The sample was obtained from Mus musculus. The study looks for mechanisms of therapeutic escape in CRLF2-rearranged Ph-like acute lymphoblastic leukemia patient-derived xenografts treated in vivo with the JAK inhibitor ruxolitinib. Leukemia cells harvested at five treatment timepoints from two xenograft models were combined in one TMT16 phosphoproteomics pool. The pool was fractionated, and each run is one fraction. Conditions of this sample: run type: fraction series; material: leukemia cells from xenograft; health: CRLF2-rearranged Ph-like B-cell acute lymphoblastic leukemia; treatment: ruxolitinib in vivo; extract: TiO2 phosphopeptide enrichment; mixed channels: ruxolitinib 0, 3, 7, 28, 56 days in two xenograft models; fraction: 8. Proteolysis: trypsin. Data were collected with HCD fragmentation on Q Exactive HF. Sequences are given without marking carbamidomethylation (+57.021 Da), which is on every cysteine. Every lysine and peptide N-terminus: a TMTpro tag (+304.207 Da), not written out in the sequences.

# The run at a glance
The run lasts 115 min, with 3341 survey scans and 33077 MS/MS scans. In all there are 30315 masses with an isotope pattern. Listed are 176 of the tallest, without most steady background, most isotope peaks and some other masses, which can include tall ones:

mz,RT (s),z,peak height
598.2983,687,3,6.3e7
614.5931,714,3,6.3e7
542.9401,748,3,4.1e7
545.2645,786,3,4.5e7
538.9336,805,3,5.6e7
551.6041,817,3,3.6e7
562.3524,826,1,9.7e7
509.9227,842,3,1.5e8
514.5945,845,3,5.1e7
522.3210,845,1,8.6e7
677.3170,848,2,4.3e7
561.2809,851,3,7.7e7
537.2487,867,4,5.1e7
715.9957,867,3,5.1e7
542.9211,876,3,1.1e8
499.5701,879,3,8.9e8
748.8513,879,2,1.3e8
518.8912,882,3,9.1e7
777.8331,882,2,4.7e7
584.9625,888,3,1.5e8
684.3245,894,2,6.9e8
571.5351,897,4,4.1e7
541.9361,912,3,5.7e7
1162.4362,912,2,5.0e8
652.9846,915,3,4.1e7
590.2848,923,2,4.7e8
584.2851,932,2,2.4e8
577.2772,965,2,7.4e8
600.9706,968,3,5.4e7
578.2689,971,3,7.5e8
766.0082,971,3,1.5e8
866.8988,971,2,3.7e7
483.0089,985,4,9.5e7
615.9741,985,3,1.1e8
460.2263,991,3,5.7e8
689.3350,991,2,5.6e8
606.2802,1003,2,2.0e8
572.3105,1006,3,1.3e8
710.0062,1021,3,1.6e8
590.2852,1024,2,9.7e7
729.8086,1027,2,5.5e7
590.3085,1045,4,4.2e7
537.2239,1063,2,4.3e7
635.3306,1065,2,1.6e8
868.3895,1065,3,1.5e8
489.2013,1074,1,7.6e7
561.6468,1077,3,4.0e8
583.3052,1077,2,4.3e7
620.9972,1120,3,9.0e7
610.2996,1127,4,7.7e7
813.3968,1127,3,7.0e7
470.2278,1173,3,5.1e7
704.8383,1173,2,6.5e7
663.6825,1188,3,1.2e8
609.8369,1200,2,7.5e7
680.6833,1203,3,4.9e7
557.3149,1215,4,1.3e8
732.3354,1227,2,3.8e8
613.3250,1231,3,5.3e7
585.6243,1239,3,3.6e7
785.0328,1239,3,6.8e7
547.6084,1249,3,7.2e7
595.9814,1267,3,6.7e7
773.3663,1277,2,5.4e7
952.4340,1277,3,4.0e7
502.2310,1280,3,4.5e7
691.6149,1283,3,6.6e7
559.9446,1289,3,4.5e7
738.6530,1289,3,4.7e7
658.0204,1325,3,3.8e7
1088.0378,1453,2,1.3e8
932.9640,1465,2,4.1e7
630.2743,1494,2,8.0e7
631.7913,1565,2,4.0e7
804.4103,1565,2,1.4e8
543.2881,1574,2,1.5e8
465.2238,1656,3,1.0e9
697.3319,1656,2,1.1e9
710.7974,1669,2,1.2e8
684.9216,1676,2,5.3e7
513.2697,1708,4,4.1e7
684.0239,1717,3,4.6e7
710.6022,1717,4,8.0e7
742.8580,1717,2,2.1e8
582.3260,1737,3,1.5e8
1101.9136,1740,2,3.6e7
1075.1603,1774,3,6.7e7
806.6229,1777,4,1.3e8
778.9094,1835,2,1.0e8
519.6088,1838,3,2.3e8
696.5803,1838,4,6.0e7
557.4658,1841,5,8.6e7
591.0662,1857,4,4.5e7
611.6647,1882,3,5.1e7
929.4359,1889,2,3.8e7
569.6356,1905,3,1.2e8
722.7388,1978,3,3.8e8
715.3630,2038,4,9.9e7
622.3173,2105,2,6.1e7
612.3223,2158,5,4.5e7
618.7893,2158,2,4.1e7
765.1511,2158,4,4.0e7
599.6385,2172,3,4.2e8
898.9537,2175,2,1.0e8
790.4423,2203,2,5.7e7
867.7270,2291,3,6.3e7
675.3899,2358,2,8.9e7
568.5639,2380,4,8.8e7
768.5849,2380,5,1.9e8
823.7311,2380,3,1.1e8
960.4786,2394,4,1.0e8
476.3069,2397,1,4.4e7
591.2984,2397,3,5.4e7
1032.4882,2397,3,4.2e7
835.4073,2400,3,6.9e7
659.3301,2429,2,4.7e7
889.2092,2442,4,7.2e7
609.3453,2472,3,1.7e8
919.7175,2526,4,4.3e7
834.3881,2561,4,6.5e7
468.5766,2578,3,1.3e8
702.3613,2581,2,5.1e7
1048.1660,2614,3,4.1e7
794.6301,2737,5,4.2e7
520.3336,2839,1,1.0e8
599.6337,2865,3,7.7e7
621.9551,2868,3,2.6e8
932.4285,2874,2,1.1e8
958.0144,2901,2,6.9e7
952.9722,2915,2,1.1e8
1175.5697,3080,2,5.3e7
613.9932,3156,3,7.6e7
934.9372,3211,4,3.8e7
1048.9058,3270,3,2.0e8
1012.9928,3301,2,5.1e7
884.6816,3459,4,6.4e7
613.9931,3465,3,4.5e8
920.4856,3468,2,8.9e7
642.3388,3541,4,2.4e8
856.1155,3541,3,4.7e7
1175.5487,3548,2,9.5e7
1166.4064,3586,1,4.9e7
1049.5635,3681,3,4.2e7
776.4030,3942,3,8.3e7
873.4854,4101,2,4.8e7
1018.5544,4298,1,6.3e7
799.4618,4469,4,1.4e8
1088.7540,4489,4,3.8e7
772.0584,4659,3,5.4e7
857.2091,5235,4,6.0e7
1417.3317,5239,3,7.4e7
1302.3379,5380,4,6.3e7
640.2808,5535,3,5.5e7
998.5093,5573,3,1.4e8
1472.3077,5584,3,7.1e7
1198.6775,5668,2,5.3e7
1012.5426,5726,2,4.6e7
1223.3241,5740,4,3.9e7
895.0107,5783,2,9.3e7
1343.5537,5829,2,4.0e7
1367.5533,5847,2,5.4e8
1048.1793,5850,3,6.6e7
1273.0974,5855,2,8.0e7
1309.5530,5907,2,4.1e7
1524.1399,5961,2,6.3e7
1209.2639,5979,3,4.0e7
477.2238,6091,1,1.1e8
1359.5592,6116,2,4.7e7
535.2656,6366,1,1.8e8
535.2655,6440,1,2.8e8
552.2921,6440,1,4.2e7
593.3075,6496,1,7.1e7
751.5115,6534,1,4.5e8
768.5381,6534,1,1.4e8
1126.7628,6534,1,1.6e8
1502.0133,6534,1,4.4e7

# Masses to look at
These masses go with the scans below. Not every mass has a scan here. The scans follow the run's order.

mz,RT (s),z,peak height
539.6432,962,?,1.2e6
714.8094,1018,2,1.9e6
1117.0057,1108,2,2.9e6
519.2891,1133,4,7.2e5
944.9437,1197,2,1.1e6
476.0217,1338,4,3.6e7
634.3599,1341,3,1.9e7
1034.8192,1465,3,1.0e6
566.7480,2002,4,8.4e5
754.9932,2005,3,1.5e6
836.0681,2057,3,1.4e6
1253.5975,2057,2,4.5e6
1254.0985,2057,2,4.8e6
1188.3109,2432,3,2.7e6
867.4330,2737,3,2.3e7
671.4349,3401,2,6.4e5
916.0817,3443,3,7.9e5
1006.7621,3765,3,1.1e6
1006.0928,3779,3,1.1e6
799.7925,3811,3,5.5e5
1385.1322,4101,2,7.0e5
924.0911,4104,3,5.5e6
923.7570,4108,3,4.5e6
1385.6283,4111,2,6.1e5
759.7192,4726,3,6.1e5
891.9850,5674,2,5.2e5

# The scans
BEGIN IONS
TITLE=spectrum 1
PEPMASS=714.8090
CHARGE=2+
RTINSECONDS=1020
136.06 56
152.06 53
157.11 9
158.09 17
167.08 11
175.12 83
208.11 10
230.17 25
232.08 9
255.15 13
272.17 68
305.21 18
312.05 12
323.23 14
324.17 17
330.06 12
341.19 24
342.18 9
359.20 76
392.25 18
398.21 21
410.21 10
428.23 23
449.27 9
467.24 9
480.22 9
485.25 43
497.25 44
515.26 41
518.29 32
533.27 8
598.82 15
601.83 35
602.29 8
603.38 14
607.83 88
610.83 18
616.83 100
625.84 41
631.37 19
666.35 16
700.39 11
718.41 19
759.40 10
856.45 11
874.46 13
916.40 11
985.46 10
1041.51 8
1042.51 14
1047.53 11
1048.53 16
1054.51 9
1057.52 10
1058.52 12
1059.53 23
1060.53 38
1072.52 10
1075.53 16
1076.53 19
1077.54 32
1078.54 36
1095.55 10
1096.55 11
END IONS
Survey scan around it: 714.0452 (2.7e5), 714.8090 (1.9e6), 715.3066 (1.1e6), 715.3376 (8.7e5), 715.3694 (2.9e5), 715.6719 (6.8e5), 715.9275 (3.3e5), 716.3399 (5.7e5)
Top hit: SGS[+79.9663]ISSS[+79.9663]PSR [95%]
Identified fragments: y1 (175.12), y3 (359.20), b1 (392.25), b2 (449.27), y1-H2O (157.11), y1-NH3 (158.09), y3-H2O (341.19), y3-NH3 (342.18), y4-H3PO4 (428.23), y5-H3PO4 (515.26), y6-H3PO4 (602.29), b3-H3PO4 (518.29), b4-H3PO4 (631.37), b5-H3PO4 (718.41), whole tag (305.21)

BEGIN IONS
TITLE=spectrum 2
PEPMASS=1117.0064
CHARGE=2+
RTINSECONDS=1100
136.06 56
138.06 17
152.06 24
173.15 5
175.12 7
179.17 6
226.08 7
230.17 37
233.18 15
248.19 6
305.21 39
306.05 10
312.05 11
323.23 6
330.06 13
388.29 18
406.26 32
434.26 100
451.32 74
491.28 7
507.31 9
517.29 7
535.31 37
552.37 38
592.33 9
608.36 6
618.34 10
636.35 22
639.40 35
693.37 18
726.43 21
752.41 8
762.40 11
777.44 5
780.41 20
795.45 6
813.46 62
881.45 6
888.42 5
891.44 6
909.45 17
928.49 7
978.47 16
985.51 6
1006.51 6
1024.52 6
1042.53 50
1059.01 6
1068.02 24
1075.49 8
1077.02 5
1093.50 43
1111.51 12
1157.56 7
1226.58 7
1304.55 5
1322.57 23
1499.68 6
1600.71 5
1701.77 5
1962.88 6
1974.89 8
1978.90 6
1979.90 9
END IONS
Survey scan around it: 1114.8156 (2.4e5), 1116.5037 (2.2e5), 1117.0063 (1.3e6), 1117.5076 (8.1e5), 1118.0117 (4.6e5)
Top hit: ETTGSES[+79.9663]DGGDSSSTK [99%]
Identified fragments: y1 (451.32), y2 (552.37), y3 (639.40), y4 (726.43), y5 (813.46), y6 (928.49), y7 (985.51), y8 (1042.53), y9 (1157.56), b1 (434.26), b2 (535.31), b3 (636.35), b4 (693.37), b5 (780.41), b6 (909.45), y5-H2O (795.45), y8-H2O (1024.52), y10-H3PO4 (1226.58), y13-H3PO4 (1499.68), y14-H3PO4 (1600.71), y15-H3PO4 (1701.77), b2-H2O (517.29), b3-H2O (618.34), b5-H2O (762.40), b6-H2O (891.44), b7-H3PO4 (978.47), b8-H3PO4 (1093.50), b11-H3PO4 (1322.57), a1 (406.26), a2 (507.31), a3 (608.36), a5 (752.41), a6 (881.45), parent-H3PO4++ (1068.02), whole tag (305.21)

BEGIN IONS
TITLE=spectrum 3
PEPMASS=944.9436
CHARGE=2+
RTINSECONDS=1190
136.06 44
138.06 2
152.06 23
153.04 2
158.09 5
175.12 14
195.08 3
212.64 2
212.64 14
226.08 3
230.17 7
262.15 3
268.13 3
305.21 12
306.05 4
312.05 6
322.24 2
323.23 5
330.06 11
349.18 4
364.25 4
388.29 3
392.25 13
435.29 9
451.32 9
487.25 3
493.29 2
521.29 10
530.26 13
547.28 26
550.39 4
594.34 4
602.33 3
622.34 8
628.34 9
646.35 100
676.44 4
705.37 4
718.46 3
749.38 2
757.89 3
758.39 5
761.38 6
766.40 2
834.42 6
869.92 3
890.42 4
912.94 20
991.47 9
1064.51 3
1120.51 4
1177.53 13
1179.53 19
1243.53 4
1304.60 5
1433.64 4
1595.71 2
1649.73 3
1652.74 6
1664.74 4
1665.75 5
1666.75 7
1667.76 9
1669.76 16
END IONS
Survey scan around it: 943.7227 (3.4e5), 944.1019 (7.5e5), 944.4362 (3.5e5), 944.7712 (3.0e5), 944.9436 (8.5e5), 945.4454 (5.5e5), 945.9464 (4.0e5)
Top hit: SETM[+15.9949]ETEDVPTSSR [99%]
Identified fragments: y1 (175.12), y2 (262.15), y3 (349.18), y5 (547.28), y6 (646.35), y7 (761.38), y8 (890.42), y9 (991.47), y10 (1120.51), b1 (392.25), b2 (521.29), b3 (622.34), b8 (1243.53), y1-NH3 (158.09), y5-NH3 (530.26), y6-H2O (628.34), y12-CH4SO (1304.60), y13-CH4SO (1433.64), b4-CH4SO (705.37), b5-CH4SO (834.42), b7-CH4SO (1064.51), b8-CH4SO (1179.53), a1 (364.25), a2 (493.29), a3 (594.34), parent-CH4SO++ (912.94), whole tag (305.21)

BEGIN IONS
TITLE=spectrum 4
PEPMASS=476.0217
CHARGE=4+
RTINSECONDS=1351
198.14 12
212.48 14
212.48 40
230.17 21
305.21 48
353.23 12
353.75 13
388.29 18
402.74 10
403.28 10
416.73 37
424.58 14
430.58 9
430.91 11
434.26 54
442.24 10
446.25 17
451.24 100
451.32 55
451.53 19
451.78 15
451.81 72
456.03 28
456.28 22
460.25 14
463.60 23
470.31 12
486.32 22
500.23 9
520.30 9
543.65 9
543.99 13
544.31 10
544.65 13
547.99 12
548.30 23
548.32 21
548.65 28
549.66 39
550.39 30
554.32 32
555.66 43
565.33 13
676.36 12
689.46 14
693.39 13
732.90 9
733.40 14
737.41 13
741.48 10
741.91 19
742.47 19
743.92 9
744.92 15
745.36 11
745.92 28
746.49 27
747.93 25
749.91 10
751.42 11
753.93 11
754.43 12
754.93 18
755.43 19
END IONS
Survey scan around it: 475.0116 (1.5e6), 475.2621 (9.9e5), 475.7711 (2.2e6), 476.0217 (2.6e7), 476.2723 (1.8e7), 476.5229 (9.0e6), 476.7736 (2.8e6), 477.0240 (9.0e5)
Top hit: ENQRS[+79.9663]PVRVK [99%]
Identified fragments: y1 (451.32), y2 (550.39), y3++ (353.75), y4++ (403.28), y5++ (451.81), b1 (434.26), b2 (548.30), b3 (676.36), b4++ (416.73), b5++ (500.23), y3-NH3 (689.46), y6-H3PO4++ (486.32), b5-H3PO4++ (451.24), a2 (520.30), parent-H3PO4++++ (451.53), int(PVR) (353.23), whole tag (305.21), parent-H3PO4++++ isotope (451.78)

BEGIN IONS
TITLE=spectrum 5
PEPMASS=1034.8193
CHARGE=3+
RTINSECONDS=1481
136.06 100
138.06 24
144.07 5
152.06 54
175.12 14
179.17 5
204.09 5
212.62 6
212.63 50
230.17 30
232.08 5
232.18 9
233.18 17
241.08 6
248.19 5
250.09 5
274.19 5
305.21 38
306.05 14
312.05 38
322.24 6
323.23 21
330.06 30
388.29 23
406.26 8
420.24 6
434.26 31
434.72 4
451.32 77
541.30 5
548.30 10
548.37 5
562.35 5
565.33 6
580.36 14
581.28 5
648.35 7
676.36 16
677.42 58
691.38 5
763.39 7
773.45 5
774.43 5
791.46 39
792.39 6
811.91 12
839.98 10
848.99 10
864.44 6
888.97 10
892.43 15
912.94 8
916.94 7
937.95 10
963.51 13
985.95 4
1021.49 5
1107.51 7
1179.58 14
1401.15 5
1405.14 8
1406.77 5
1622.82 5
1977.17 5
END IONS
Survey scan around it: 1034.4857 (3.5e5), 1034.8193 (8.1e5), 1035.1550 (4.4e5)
Top hit: ENQSEGKGS[+79.9663]DSDSEGDNPEK with an M+1 precursor [90%]; else ENQSEGKGSDS[+79.9663]DSEGDNPEK with an M+1 precursor [5%]
Same sequence; the site is what is uncertain.
Identified fragments for the first candidate: y1 (451.32), y2 (580.36), y3 (677.42), y4 (791.46), y6 (963.51), y8 (1179.58), b1 (434.26), b2 (548.30), b3 (676.36), b4 (763.39), b5 (892.43), b7++ (691.38), y2-H2O (562.35), y4-H2O (773.45), y4-NH3 (774.43), y8-H2O++ (581.28), b10-H3PO4 (1622.82), b10-H3PO4++ (811.91), b12-H3PO4++ (912.94), a1 (406.26), a5 (864.44), whole tag (305.21)

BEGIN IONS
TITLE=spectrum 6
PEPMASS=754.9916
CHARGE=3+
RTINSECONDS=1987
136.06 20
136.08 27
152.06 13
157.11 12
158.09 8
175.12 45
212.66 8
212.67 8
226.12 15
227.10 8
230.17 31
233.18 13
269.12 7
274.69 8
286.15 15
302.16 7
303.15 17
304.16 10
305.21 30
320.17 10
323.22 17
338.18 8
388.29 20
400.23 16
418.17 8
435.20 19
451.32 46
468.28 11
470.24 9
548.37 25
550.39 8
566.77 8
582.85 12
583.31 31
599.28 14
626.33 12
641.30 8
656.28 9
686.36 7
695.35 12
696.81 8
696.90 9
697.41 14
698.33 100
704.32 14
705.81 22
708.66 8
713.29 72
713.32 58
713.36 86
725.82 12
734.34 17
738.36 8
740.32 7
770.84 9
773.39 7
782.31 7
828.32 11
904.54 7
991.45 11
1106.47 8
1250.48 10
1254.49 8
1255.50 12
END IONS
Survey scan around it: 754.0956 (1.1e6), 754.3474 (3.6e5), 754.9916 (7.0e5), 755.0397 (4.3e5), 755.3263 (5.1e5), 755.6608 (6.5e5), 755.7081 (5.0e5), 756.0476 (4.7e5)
Top hit: YDDYRDYDS[+79.9663]PERER [99%]
Identified fragments: y1 (175.12), y2 (304.16), y5 (686.36), b1 (468.28), b2 (583.31), b3 (698.33), b6++ (566.77), b8++ (705.81), y1-H2O (157.11), y1-NH3 (158.09), y2-H2O (286.15), y11-H3PO4++ (734.34), b8-H2O++ (696.81), b9-H3PO4++ (740.32), int(DYR) (435.20), imm(Y) (136.08), whole tag (305.21)

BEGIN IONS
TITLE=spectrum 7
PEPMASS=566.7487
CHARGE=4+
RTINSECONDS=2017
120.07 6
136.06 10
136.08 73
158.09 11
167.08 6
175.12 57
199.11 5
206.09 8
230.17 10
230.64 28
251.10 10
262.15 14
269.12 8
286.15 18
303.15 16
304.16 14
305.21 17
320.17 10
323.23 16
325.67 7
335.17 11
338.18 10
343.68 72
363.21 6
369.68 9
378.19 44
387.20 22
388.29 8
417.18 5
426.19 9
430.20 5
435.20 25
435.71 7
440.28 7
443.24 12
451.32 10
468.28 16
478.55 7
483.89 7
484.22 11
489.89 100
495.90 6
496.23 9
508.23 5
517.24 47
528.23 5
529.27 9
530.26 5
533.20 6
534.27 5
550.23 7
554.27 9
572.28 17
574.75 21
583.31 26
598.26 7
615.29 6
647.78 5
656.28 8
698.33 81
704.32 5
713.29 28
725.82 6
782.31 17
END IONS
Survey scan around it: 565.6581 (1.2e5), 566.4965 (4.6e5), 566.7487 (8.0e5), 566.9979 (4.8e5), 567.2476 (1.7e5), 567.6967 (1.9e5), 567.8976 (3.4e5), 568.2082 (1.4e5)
Top hit: YDDYRDYDS[+79.9663]PERER with an M+1 precursor [95%]
Identified fragments: y1 (175.12), y2 (304.16), y3++ (230.64), y5++ (343.68), b1 (468.28), b2 (583.31), b3 (698.33), y1-NH3 (158.09), y2-H2O (286.15), y3-NH3 (443.24), y4-NH3 (572.28), y5-NH3++ (335.17), y6-H3PO4++ (378.19), y7-H3PO4++ (435.71), y8-H3PO4++ (517.24), y9-H3PO4++ (574.75), a1 (440.28), int(YR) (320.17), int(DYR) (435.20), int(DDYR) (550.23), int(YRDY) (598.26), imm(Y) (136.08), whole tag (305.21)

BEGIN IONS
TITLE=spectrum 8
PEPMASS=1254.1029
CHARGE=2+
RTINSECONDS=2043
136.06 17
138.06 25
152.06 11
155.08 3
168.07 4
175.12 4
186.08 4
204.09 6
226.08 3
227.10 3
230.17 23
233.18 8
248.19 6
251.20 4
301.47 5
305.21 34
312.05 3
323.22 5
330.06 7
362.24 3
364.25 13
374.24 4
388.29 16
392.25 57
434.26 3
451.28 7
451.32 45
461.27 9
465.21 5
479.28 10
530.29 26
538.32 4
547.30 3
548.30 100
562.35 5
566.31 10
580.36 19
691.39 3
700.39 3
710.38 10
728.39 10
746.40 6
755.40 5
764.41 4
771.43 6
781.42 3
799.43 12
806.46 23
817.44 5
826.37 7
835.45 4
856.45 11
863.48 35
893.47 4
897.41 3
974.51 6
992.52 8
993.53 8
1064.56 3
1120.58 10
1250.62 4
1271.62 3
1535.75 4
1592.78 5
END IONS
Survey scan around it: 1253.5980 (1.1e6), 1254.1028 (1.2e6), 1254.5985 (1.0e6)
Top hit: SSSPTAGPST[+79.9663]EGAEGPEEK with an M+1 precursor [50%]; else SSSPTAGPS[+79.9663]TEGAEGPEEK with an M+1 precursor [45%]
Same sequence; the site is what is uncertain.
Identified fragments for the first candidate: y1 (451.32), y2 (580.36), y4 (806.46), y5 (863.48), y6 (992.52), y8 (1120.58), b1 (392.25), b2 (479.28), b3 (566.31), b5 (764.41), b6 (835.45), y2-H2O (562.35), y3-H2O (691.39), y6-H2O (974.51), b2-H2O (461.27), b3-H2O (548.30), b5-H2O (746.40), b6-H2O (817.44), a1 (364.25), a2 (451.28), a3 (538.32), int(GP) (155.08), int(PE) (227.10), whole tag (305.21), y6 isotope (993.53)

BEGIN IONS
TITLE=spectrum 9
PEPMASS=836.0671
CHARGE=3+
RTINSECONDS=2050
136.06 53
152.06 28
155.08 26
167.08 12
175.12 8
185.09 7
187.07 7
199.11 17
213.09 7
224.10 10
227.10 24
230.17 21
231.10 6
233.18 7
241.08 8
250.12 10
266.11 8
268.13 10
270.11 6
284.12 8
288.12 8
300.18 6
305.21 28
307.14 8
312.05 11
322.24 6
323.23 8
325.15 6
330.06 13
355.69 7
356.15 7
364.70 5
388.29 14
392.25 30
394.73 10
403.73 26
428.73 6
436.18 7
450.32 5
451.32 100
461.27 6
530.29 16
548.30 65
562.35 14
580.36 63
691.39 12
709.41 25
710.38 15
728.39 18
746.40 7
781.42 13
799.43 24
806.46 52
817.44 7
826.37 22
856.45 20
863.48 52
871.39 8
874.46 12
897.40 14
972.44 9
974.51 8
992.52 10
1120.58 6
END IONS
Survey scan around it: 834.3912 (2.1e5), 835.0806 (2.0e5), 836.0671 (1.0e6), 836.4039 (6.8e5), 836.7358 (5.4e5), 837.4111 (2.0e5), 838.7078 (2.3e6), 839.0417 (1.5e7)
Top hit: SSS[+79.9663]PTAGPSTEGAEGPEEK [75%]; else SS[+79.9663]SPTAGPSTEGAEGPEEK [25%]
Same sequence; the site is what is uncertain.
Identified fragments for the first candidate: y1 (451.32), y2 (580.36), y3 (709.41), y4 (806.46), y4++ (403.73), y5 (863.48), y6 (992.52), y8 (1120.58), b1 (392.25), b7 (972.44), y2-H2O (562.35), y3-H2O (691.39), y4-H2O++ (394.73), y6-H2O (974.51), b2-H2O (461.27), b3-H3PO4 (548.30), b5-H3PO4 (746.40), b5-H2O (826.37), b6-H3PO4 (817.44), b6-H2O (897.40), b7-H3PO4 (874.46), int(GP) (155.08), int(PS-H2O) (167.08), int(PS) (185.09), int(EG) (187.07), int(PT) (199.11), int(TE-H2O) (213.09), int(PE) (227.10), int(TE) (231.10), int(EGP-H2O) (266.11), int(TEG-H2O) (270.11), int(EGP) (284.12), int(TEG) (288.12), int(PEE) (356.15), whole tag (305.21)

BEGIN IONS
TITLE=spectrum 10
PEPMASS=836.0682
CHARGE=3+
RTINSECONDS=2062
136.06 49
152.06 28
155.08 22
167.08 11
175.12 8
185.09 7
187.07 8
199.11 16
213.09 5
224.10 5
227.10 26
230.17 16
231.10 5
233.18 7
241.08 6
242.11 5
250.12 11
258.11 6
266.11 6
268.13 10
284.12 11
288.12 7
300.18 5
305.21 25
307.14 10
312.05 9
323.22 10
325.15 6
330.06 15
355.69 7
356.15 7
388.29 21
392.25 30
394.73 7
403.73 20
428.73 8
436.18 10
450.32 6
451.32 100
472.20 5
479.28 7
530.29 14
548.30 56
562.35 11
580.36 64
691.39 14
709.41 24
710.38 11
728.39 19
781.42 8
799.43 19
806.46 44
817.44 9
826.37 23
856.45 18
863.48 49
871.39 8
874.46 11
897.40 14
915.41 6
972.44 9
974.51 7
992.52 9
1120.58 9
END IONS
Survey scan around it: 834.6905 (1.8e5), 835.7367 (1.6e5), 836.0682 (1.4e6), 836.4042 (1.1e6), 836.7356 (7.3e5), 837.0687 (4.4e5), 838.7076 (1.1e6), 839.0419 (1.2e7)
Top hit: SSS[+79.9663]PTAGPSTEGAEGPEEK [98%]
Identified fragments: y1 (451.32), y2 (580.36), y3 (709.41), y4 (806.46), y4++ (403.73), y5 (863.48), y6 (992.52), y8 (1120.58), b1 (392.25), b2 (479.28), b6 (915.41), b7 (972.44), y2-H2O (562.35), y3-H2O (691.39), y4-H2O++ (394.73), y6-H2O (974.51), b3-H3PO4 (548.30), b5-H2O (826.37), b6-H3PO4 (817.44), b6-H2O (897.40), b7-H3PO4 (874.46), int(GP) (155.08), int(PS-H2O) (167.08), int(PS) (185.09), int(EG) (187.07), int(PT) (199.11), int(TE-H2O) (213.09), int(GPS-H2O) (224.10), int(PE) (227.10), int(TE) (231.10), int(GPS) (242.11), int(EGA) (258.11), int(EGP-H2O) (266.11), int(EGP) (284.12), int(TEG) (288.12), int(PEE) (356.15), int(PSTEG) (472.20), whole tag (305.21)

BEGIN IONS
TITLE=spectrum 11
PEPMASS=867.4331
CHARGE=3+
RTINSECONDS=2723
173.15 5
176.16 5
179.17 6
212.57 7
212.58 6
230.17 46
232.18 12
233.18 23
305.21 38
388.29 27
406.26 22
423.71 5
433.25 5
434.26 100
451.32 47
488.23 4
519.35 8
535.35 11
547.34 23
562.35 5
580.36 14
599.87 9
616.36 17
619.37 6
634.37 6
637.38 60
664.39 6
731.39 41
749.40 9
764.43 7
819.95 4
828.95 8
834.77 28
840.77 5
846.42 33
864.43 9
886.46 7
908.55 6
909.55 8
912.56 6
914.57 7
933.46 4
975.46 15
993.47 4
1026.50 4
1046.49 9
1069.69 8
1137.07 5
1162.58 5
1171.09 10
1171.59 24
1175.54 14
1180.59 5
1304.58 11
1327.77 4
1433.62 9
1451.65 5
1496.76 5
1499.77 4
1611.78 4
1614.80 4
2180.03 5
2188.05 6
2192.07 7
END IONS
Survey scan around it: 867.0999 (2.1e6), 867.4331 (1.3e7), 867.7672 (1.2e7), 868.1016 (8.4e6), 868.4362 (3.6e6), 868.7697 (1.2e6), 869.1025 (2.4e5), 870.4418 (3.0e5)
Top hit: EIS[+79.9663]DDEAEEEKGEK [99%]
Identified fragments: y1 (451.32), y2 (580.36), y3 (637.38), y4 (1069.69), y4++ (535.35), y5++ (599.87), y6 (1327.77), y6++ (664.39), y8++ (764.43), y9++ (828.95), y10++ (886.46), b1 (434.26), b2 (547.34), y2-H2O (562.35), y3-H2O (619.37), y9-H2O++ (819.95), b3-H3PO4 (616.36), b4-H3PO4 (731.39), b5-H3PO4 (846.42), b6-H3PO4 (975.46), b7-H3PO4 (1046.49), b8-H3PO4 (1175.54), b9-H3PO4 (1304.58), b10-H3PO4 (1433.62), b11-H3PO4++ (933.46), b13-H3PO4++ (1026.50), a1 (406.26), a2 (519.35), parent-H3PO4+++ (834.77), whole tag (305.21)

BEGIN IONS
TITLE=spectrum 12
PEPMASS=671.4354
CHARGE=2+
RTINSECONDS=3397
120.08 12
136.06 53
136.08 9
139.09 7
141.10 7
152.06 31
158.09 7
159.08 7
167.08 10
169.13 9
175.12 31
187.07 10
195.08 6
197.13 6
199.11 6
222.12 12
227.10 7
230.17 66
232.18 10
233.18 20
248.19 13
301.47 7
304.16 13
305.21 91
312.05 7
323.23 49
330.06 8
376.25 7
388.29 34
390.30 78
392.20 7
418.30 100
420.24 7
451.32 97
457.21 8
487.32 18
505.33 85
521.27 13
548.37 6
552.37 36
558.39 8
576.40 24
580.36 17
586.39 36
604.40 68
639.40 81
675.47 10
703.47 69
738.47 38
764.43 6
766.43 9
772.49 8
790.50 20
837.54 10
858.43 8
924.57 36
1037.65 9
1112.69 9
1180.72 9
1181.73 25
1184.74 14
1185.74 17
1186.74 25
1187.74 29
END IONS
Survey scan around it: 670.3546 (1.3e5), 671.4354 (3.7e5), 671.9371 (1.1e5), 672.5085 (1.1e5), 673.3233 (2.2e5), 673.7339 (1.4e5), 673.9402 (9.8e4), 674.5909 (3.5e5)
Top hit: ISVVSTK [99%]
Identified fragments: y1 (451.32), y2 (552.37), y3 (639.40), y4 (738.47), y5 (837.54), y6 (924.57), b1 (418.30), b2 (505.33), b3 (604.40), b4 (703.47), b5 (790.50), b2-H2O (487.32), b3-H2O (586.39), b5-H2O (772.49), a1 (390.30), a3 (576.40), a4 (675.47), whole tag (305.21)

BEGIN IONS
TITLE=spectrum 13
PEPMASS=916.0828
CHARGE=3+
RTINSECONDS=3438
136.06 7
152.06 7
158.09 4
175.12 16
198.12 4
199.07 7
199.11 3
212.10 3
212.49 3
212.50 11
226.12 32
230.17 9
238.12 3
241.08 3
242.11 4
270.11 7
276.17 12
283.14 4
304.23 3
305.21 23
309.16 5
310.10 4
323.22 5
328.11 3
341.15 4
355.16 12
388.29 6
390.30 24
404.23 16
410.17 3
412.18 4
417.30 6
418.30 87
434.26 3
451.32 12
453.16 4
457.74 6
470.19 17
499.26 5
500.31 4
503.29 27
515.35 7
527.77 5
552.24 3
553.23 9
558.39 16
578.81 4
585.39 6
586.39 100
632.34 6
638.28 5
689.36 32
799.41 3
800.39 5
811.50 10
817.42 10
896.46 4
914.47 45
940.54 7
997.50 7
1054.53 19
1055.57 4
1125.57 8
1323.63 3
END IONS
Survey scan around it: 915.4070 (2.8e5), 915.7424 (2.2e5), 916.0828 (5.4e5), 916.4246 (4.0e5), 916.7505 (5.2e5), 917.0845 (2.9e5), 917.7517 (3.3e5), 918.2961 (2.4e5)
Top hit: LPAPQEDTAS[+79.9663]EAGT[+79.9663]PQGEVQTR [80%]; else LPAPQEDT[+79.9663]ASEAGT[+79.9663]PQGEVQTR [15%]
Same sequence; the site is what is uncertain.
Identified fragments for the first candidate: y1 (175.12), y2 (276.17), y3 (404.23), y4 (503.29), y5 (632.34), y6 (689.36), y7 (817.42), y8 (914.47), y8++ (457.74), b1 (418.30), b2 (515.35), b3 (586.39), b5 (811.50), b6 (940.54), b7 (1055.57), y1-NH3 (158.09), y7-H2O (799.41), y7-NH3 (800.39), y8-H2O (896.46), y9-H3PO4 (997.50), y9-H3PO4++ (499.26), y10-H3PO4 (1054.53), y10-H3PO4++ (527.77), y11-H3PO4 (1125.57), a1 (390.30), a3 (558.39), int(PQ-CO) (198.12), int(PQ) (226.12), int(PQG) (283.14), int(PQE) (355.16), int(PQGE) (412.18), int(PQED) (470.19), int(PAPQED) (638.28), whole tag (305.21)

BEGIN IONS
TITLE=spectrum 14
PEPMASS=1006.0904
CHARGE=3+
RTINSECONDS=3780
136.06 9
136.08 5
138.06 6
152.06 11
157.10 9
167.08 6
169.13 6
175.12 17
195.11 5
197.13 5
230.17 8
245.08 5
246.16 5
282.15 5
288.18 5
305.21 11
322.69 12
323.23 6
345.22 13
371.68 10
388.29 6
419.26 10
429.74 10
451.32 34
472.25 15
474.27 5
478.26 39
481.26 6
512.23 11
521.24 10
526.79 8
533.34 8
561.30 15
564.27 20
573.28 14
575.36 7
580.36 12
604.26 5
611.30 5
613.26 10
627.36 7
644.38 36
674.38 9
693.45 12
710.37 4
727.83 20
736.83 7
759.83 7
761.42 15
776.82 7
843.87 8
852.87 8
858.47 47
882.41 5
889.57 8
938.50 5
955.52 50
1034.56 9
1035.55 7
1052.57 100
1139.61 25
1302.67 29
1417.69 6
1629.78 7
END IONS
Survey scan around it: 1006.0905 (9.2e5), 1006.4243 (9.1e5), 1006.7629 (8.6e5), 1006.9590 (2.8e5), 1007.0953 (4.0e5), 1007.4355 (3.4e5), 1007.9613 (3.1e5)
Top hit: NRS[+79.9663]PSDS[+79.9663]DM[+15.9949]EDYSPPPSLSEVAR [90%]; else NRS[+79.9663]PS[+79.9663]DSDM[+15.9949]EDYSPPPSLSEVAR [5%]
Same sequence; the site is what is uncertain.
Identified fragments for the first candidate: y1 (175.12), y2 (246.16), y3 (345.22), y4 (474.27), y5 (561.30), y6 (674.38), y7 (761.42), y8 (858.47), y8++ (429.74), y9 (955.52), y9++ (478.26), y10 (1052.57), y10++ (526.79), y11 (1139.61), y12 (1302.67), y13 (1417.69), b1 (419.26), b2 (575.36), b2++ (288.18), b3++ (371.68), b6++ (521.24), y9-NH3 (938.50), y10-H2O (1034.56), y10-NH3 (1035.55), y15-CH4SO (1629.78), b3-H3PO4 (644.38), b3-H3PO4++ (322.69), b6-H3PO4++ (472.25), b6-H2O++ (512.23), b8-H3PO4++ (613.26), int(PP) (195.11), int(ED) (245.08), int(SPP) (282.15), int(PPSLSE) (611.30), imm(Y) (136.08), whole tag (305.21)

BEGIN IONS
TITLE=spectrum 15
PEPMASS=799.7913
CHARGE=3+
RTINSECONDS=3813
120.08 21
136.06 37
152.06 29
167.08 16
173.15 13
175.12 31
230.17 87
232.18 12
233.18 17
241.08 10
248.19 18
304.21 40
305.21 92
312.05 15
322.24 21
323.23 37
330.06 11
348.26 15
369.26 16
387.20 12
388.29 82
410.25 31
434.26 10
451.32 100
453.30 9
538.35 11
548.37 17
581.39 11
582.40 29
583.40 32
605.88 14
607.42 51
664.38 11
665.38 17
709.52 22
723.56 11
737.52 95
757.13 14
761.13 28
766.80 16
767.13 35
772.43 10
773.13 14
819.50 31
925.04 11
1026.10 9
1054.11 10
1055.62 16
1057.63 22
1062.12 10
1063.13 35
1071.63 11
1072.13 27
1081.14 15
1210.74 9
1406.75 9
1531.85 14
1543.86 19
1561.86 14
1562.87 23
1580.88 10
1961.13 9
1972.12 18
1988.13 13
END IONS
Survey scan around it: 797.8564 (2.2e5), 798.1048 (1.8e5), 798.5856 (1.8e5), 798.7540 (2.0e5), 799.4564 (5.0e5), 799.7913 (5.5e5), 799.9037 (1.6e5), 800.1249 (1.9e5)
Top hit: KPTFQLSS[+79.9663]PDRK with an M+1 precursor [55%]; else KPTFQLS[+79.9663]SPDRK with an M+1 precursor [5%]; else anything else [40%]
Same sequence; the site is what is uncertain.
Identified fragments for the first candidate: y1 (451.32), y2 (607.42), y2++ (304.21), y4 (819.50), y4++ (410.25), b1 (737.52), b1++ (369.26), b5 (1210.74), b5++ (605.88), y11-H3PO4 (1561.86), a1 (709.52), parent-H3PO4+++ (766.80), imm(F) (120.08), whole tag (305.21), parent-H3PO4+++ isotope (767.13), y11-H3PO4 isotope (1562.87)

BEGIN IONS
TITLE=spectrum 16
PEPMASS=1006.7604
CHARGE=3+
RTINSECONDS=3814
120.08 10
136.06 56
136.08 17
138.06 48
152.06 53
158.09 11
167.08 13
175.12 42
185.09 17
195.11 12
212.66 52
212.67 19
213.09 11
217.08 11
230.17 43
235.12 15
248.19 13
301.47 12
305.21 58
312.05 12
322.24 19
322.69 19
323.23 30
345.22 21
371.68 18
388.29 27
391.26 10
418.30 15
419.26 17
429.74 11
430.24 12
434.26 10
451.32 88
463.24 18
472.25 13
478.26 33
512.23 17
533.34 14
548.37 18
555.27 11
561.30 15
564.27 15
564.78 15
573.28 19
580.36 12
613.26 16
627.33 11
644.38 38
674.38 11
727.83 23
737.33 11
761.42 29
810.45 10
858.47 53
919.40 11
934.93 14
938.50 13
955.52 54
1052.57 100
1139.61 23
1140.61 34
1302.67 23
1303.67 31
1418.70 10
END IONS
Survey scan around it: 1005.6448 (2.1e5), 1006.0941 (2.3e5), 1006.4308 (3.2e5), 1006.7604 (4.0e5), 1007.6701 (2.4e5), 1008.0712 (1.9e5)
Top hit: NRS[+79.9663]PSDS[+79.9663]DM[+15.9949]EDYSPPPSLSEVAR with an M+2 precursor [50%]; else NRS[+79.9663]PS[+79.9663]DSDM[+15.9949]EDYSPPPSLSEVAR with an M+2 precursor [45%]
Same sequence; the site is what is uncertain.
Identified fragments for the first candidate: y1 (175.12), y3 (345.22), y5 (561.30), y6 (674.38), y7 (761.42), y8 (858.47), y8++ (429.74), y9 (955.52), y9++ (478.26), y10 (1052.57), y11 (1139.61), y12 (1302.67), b1 (419.26), b3++ (371.68), y1-NH3 (158.09), y9-NH3 (938.50), b3-H3PO4 (644.38), b3-H3PO4++ (322.69), b6-H3PO4++ (472.25), b6-H2O++ (512.23), b8-H3PO4++ (613.26), a1 (391.26), imm(Y) (136.08), whole tag (305.21), y8++ isotope (430.24), y11 isotope (1140.61), y12 isotope (1303.67)

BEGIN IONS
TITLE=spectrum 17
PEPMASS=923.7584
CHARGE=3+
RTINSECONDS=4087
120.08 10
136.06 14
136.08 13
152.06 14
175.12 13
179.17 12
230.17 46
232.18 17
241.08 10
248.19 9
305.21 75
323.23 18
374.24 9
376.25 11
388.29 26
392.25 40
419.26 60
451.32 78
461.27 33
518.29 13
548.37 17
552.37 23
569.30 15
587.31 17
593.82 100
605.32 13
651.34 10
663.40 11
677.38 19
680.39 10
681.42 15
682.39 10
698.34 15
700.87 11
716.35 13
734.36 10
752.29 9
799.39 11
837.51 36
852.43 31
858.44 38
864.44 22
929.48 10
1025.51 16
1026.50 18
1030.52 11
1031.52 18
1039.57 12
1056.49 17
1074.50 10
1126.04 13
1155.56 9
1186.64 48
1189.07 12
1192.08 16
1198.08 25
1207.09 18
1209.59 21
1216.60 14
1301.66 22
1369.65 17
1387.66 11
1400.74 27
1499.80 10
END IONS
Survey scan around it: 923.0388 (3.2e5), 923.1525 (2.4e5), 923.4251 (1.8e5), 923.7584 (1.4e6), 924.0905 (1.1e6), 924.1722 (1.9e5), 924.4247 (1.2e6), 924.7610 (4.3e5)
Top hit: SS[+79.9663]GSET[+79.9663]EQVVDFSDRETK [50%]; else SSGS[+79.9663]ET[+79.9663]EQVVDFSDRETK [40%]; else S[+79.9663]SGSET[+79.9663]EQVVDFSDRETK [10%]
Same sequence; the site is what is uncertain.
Identified fragments for the first candidate: y1 (451.32), y2 (552.37), y3 (681.42), y4 (837.51), y4++ (419.26), y6 (1039.57), y7 (1186.64), y7++ (593.82), y8 (1301.66), y8++ (651.34), y9 (1400.74), y9++ (700.87), y10 (1499.80), b1 (392.25), y3-H2O (663.40), b2-H3PO4 (461.27), b3-H3PO4 (518.29), b4-H3PO4 (605.32), b5-H3PO4 (734.36), imm(F) (120.08), whole tag (305.21)

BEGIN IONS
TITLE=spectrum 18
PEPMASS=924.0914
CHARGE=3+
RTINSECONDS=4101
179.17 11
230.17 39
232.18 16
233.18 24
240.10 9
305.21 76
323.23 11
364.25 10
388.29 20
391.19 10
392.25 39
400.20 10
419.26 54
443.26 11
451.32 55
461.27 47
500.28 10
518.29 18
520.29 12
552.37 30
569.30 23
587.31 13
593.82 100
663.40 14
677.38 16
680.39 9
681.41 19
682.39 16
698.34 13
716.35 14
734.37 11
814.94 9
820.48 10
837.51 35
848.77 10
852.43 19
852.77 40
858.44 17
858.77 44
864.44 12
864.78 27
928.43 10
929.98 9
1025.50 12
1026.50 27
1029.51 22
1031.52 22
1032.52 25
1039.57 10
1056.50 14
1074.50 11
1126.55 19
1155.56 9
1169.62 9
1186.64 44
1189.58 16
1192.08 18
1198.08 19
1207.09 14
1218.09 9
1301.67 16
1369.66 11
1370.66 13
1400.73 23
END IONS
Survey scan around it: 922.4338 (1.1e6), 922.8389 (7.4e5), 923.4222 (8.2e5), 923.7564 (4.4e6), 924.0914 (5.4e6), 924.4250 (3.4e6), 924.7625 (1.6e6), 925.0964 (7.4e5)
Top hit: SS[+79.9663]GSET[+79.9663]EQVVDFSDRETK with an M+1 precursor [65%]; else SSGS[+79.9663]ET[+79.9663]EQVVDFSDRETK with an M+1 precursor [25%]
Same sequence; the site is what is uncertain.
Identified fragments for the first candidate: y1 (451.32), y2 (552.37), y3 (681.41), y4 (837.51), y4++ (419.26), y6 (1039.57), y6++ (520.29), y7 (1186.64), y7++ (593.82), y8 (1301.67), y9 (1400.73), b1 (392.25), y3-H2O (663.40), y4-NH3 (820.48), y7-NH3 (1169.62), b2-H3PO4 (461.27), b3-H3PO4 (518.29), b5-H3PO4 (734.37), a1 (364.25), whole tag (305.21)

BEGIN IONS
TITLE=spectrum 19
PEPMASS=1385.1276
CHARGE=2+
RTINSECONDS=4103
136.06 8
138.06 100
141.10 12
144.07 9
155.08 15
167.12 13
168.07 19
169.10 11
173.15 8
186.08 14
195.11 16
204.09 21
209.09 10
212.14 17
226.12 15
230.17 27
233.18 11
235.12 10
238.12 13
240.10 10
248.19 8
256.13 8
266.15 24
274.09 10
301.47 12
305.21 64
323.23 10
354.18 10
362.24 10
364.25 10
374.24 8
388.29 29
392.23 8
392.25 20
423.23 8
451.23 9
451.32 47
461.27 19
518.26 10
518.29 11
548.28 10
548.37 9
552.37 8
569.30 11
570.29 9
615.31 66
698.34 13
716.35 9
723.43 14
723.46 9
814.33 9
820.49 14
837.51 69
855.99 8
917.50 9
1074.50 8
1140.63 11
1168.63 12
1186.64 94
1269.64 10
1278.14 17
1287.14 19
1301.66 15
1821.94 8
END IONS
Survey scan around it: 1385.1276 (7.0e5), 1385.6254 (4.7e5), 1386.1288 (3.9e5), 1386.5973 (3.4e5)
Top hit: SS[+79.9663]GS[+79.9663]ETEQVVDFSDRETK [65%]; else SS[+79.9663]GSET[+79.9663]EQVVDFSDRETK [15%]; else S[+79.9663]SGS[+79.9663]ETEQVVDFSDRETK [10%]
Same sequence; the site is what is uncertain.
Identified fragments for the first candidate: y1 (451.32), y2 (552.37), y4 (837.51), y7 (1186.64), y8 (1301.66), b1 (392.25), y4-NH3 (820.49), y7-H2O (1168.63), b2-H3PO4 (461.27), b3-H3PO4 (518.29), b5-H3PO4 (814.33), a1 (364.25), whole tag (305.21)

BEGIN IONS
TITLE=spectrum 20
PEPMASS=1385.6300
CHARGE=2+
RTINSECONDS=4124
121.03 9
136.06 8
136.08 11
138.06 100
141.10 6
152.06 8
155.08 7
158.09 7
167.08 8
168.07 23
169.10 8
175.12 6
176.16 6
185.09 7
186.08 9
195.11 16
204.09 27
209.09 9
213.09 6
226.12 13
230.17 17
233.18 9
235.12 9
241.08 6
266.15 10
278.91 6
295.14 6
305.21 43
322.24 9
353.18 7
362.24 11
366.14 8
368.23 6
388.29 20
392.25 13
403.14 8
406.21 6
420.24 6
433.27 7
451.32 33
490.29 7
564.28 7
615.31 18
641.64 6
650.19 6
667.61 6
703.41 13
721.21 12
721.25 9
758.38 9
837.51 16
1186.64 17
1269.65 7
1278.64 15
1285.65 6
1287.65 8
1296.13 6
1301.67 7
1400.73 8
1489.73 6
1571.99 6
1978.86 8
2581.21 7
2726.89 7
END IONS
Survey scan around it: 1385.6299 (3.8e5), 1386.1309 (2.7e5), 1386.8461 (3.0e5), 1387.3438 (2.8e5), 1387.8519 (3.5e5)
Top hit: SS[+79.9663]GS[+79.9663]ETEQVVDFSDRETK with an M+1 precursor [50%]; else SSGS[+79.9663]ET[+79.9663]EQVVDFSDRETK with an M+1 precursor [20%]; else SS[+79.9663]GSET[+79.9663]EQVVDFSDRETK with an M+1 precursor [15%]; else anything else [15%]
Same sequence; the site is what is uncertain.
Identified fragments for the first candidate: y1 (451.32), y4 (837.51), y7 (1186.64), y8 (1301.67), y9 (1400.73), b1 (392.25), whole tag (305.21)

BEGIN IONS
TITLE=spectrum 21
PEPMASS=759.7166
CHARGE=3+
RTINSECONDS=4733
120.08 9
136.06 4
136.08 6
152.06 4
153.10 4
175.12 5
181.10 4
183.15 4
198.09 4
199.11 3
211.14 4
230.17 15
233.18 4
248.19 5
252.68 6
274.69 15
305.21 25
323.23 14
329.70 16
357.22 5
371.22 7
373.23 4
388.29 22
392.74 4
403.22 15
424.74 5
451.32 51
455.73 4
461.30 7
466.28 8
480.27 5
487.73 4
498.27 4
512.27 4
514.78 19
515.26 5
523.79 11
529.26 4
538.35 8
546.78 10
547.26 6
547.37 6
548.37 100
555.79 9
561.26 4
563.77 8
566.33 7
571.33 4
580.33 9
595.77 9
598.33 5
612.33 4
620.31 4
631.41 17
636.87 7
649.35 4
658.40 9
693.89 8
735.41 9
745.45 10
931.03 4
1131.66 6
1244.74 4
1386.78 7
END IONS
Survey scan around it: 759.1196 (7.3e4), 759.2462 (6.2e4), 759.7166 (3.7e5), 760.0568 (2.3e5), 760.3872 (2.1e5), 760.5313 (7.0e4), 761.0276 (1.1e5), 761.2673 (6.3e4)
Top hit: RQS[+79.9663]M[+15.9949]AFSILNT[+79.9663]PK [99%]
Identified fragments: y1 (451.32), y2 (548.37), y2++ (274.69), b5++ (487.73), b6++ (561.26), y3-H3PO4 (631.41), y4-H3PO4 (745.45), y4-H3PO4++ (373.23), b3-H3PO4 (658.40), b3-H3PO4++ (329.70), b4-H3PO4++ (403.22), b6-H3PO4++ (512.27), b7-H3PO4++ (555.79), b7-H2O++ (595.77), b8-H3PO4++ (612.33), imm(F) (120.08), whole tag (305.21)

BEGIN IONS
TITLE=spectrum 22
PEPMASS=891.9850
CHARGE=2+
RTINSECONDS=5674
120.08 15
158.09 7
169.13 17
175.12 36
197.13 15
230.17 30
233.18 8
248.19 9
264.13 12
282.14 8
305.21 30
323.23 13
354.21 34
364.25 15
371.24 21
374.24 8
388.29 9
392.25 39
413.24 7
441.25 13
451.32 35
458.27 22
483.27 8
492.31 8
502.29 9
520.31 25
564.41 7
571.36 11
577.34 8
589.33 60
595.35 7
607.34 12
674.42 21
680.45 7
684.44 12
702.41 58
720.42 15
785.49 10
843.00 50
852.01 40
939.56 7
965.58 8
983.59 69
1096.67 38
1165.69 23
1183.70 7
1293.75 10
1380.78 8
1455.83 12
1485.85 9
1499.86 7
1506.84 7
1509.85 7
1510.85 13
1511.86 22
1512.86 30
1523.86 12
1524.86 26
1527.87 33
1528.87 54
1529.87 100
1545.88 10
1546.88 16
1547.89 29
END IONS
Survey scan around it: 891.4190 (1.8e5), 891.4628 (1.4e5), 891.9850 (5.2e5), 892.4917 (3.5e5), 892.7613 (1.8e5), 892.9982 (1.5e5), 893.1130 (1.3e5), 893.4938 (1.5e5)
Top hit: SQS[+79.9663]LPTTLLSPVR [75%]; else SQSLPT[+79.9663]TLLSPVR [15%]
Same sequence; the site is what is uncertain.
Identified fragments for the first candidate: y1 (175.12), y3 (371.24), y4 (458.27), y5 (571.36), y6 (684.44), y7 (785.49), y9 (983.59), y10 (1096.67), b1 (392.25), b2 (520.31), y1-NH3 (158.09), y3-NH3 (354.21), y4-NH3 (441.25), y9-H2O (965.58), y11-H3PO4 (1165.69), y12-H3PO4 (1293.75), b2-H2O (502.29), b3-H3PO4 (589.33), b4-H3PO4 (702.41), a1 (364.25), a2 (492.31), parent-H3PO4++ (843.00), int(PV-CO) (169.13), int(PV) (197.13), int(LPTT) (413.24), whole tag (305.21)

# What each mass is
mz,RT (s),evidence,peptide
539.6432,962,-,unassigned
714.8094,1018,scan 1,SGS[+79.9663]ISSS[+79.9663]PSR
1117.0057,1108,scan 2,ETTGSES[+79.9663]DGGDSSSTK
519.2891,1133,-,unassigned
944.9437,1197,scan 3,SETM[+15.9949]ETEDVPTSSR
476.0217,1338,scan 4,ENQRS[+79.9663]PVRVK
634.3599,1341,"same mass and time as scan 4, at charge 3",ENQRS[+79.9663]PVRVK
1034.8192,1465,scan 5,ENQSEGKGS[+79.9663]DSDSEGDNPEK with an M+1 precursor (site uncertain)
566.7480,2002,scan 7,YDDYRDYDS[+79.9663]PERER with an M+1 precursor
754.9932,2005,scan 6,YDDYRDYDS[+79.9663]PERER
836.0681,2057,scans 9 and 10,SSS[+79.9663]PTAGPSTEGAEGPEEK
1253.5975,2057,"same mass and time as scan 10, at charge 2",SSS[+79.9663]PTAGPSTEGAEGPEEK
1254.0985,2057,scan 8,SSSPTAGPST[+79.9663]EGAEGPEEK with an M+1 precursor (site uncertain)
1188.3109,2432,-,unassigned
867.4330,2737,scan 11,EIS[+79.9663]DDEAEEEKGEK
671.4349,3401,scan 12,ISVVSTK
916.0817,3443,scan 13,LPAPQEDTAS[+79.9663]EAGT[+79.9663]PQGEVQTR (site uncertain)
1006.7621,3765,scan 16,NRS[+79.9663]PSDS[+79.9663]DM[+15.9949]EDYSPPPSLSEVAR with an M+2 precursor (site uncertain)
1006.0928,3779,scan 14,NRS[+79.9663]PSDS[+79.9663]DM[+15.9949]EDYSPPPSLSEVAR (site uncertain)
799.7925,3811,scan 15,KPTFQLSS[+79.9663]PDRK with an M+1 precursor (uncertain)
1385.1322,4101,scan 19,SS[+79.9663]GS[+79.9663]ETEQVVDFSDRETK (site uncertain)
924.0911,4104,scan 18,SS[+79.9663]GSET[+79.9663]EQVVDFSDRETK with an M+1 precursor (site uncertain)
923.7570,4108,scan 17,SS[+79.9663]GSET[+79.9663]EQVVDFSDRETK (site uncertain)
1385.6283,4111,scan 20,SS[+79.9663]GS[+79.9663]ETEQVVDFSDRETK with an M+1 precursor (site uncertain)
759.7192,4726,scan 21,RQS[+79.9663]M[+15.9949]AFSILNT[+79.9663]PK
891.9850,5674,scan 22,SQS[+79.9663]LPTTLLSPVR (site uncertain)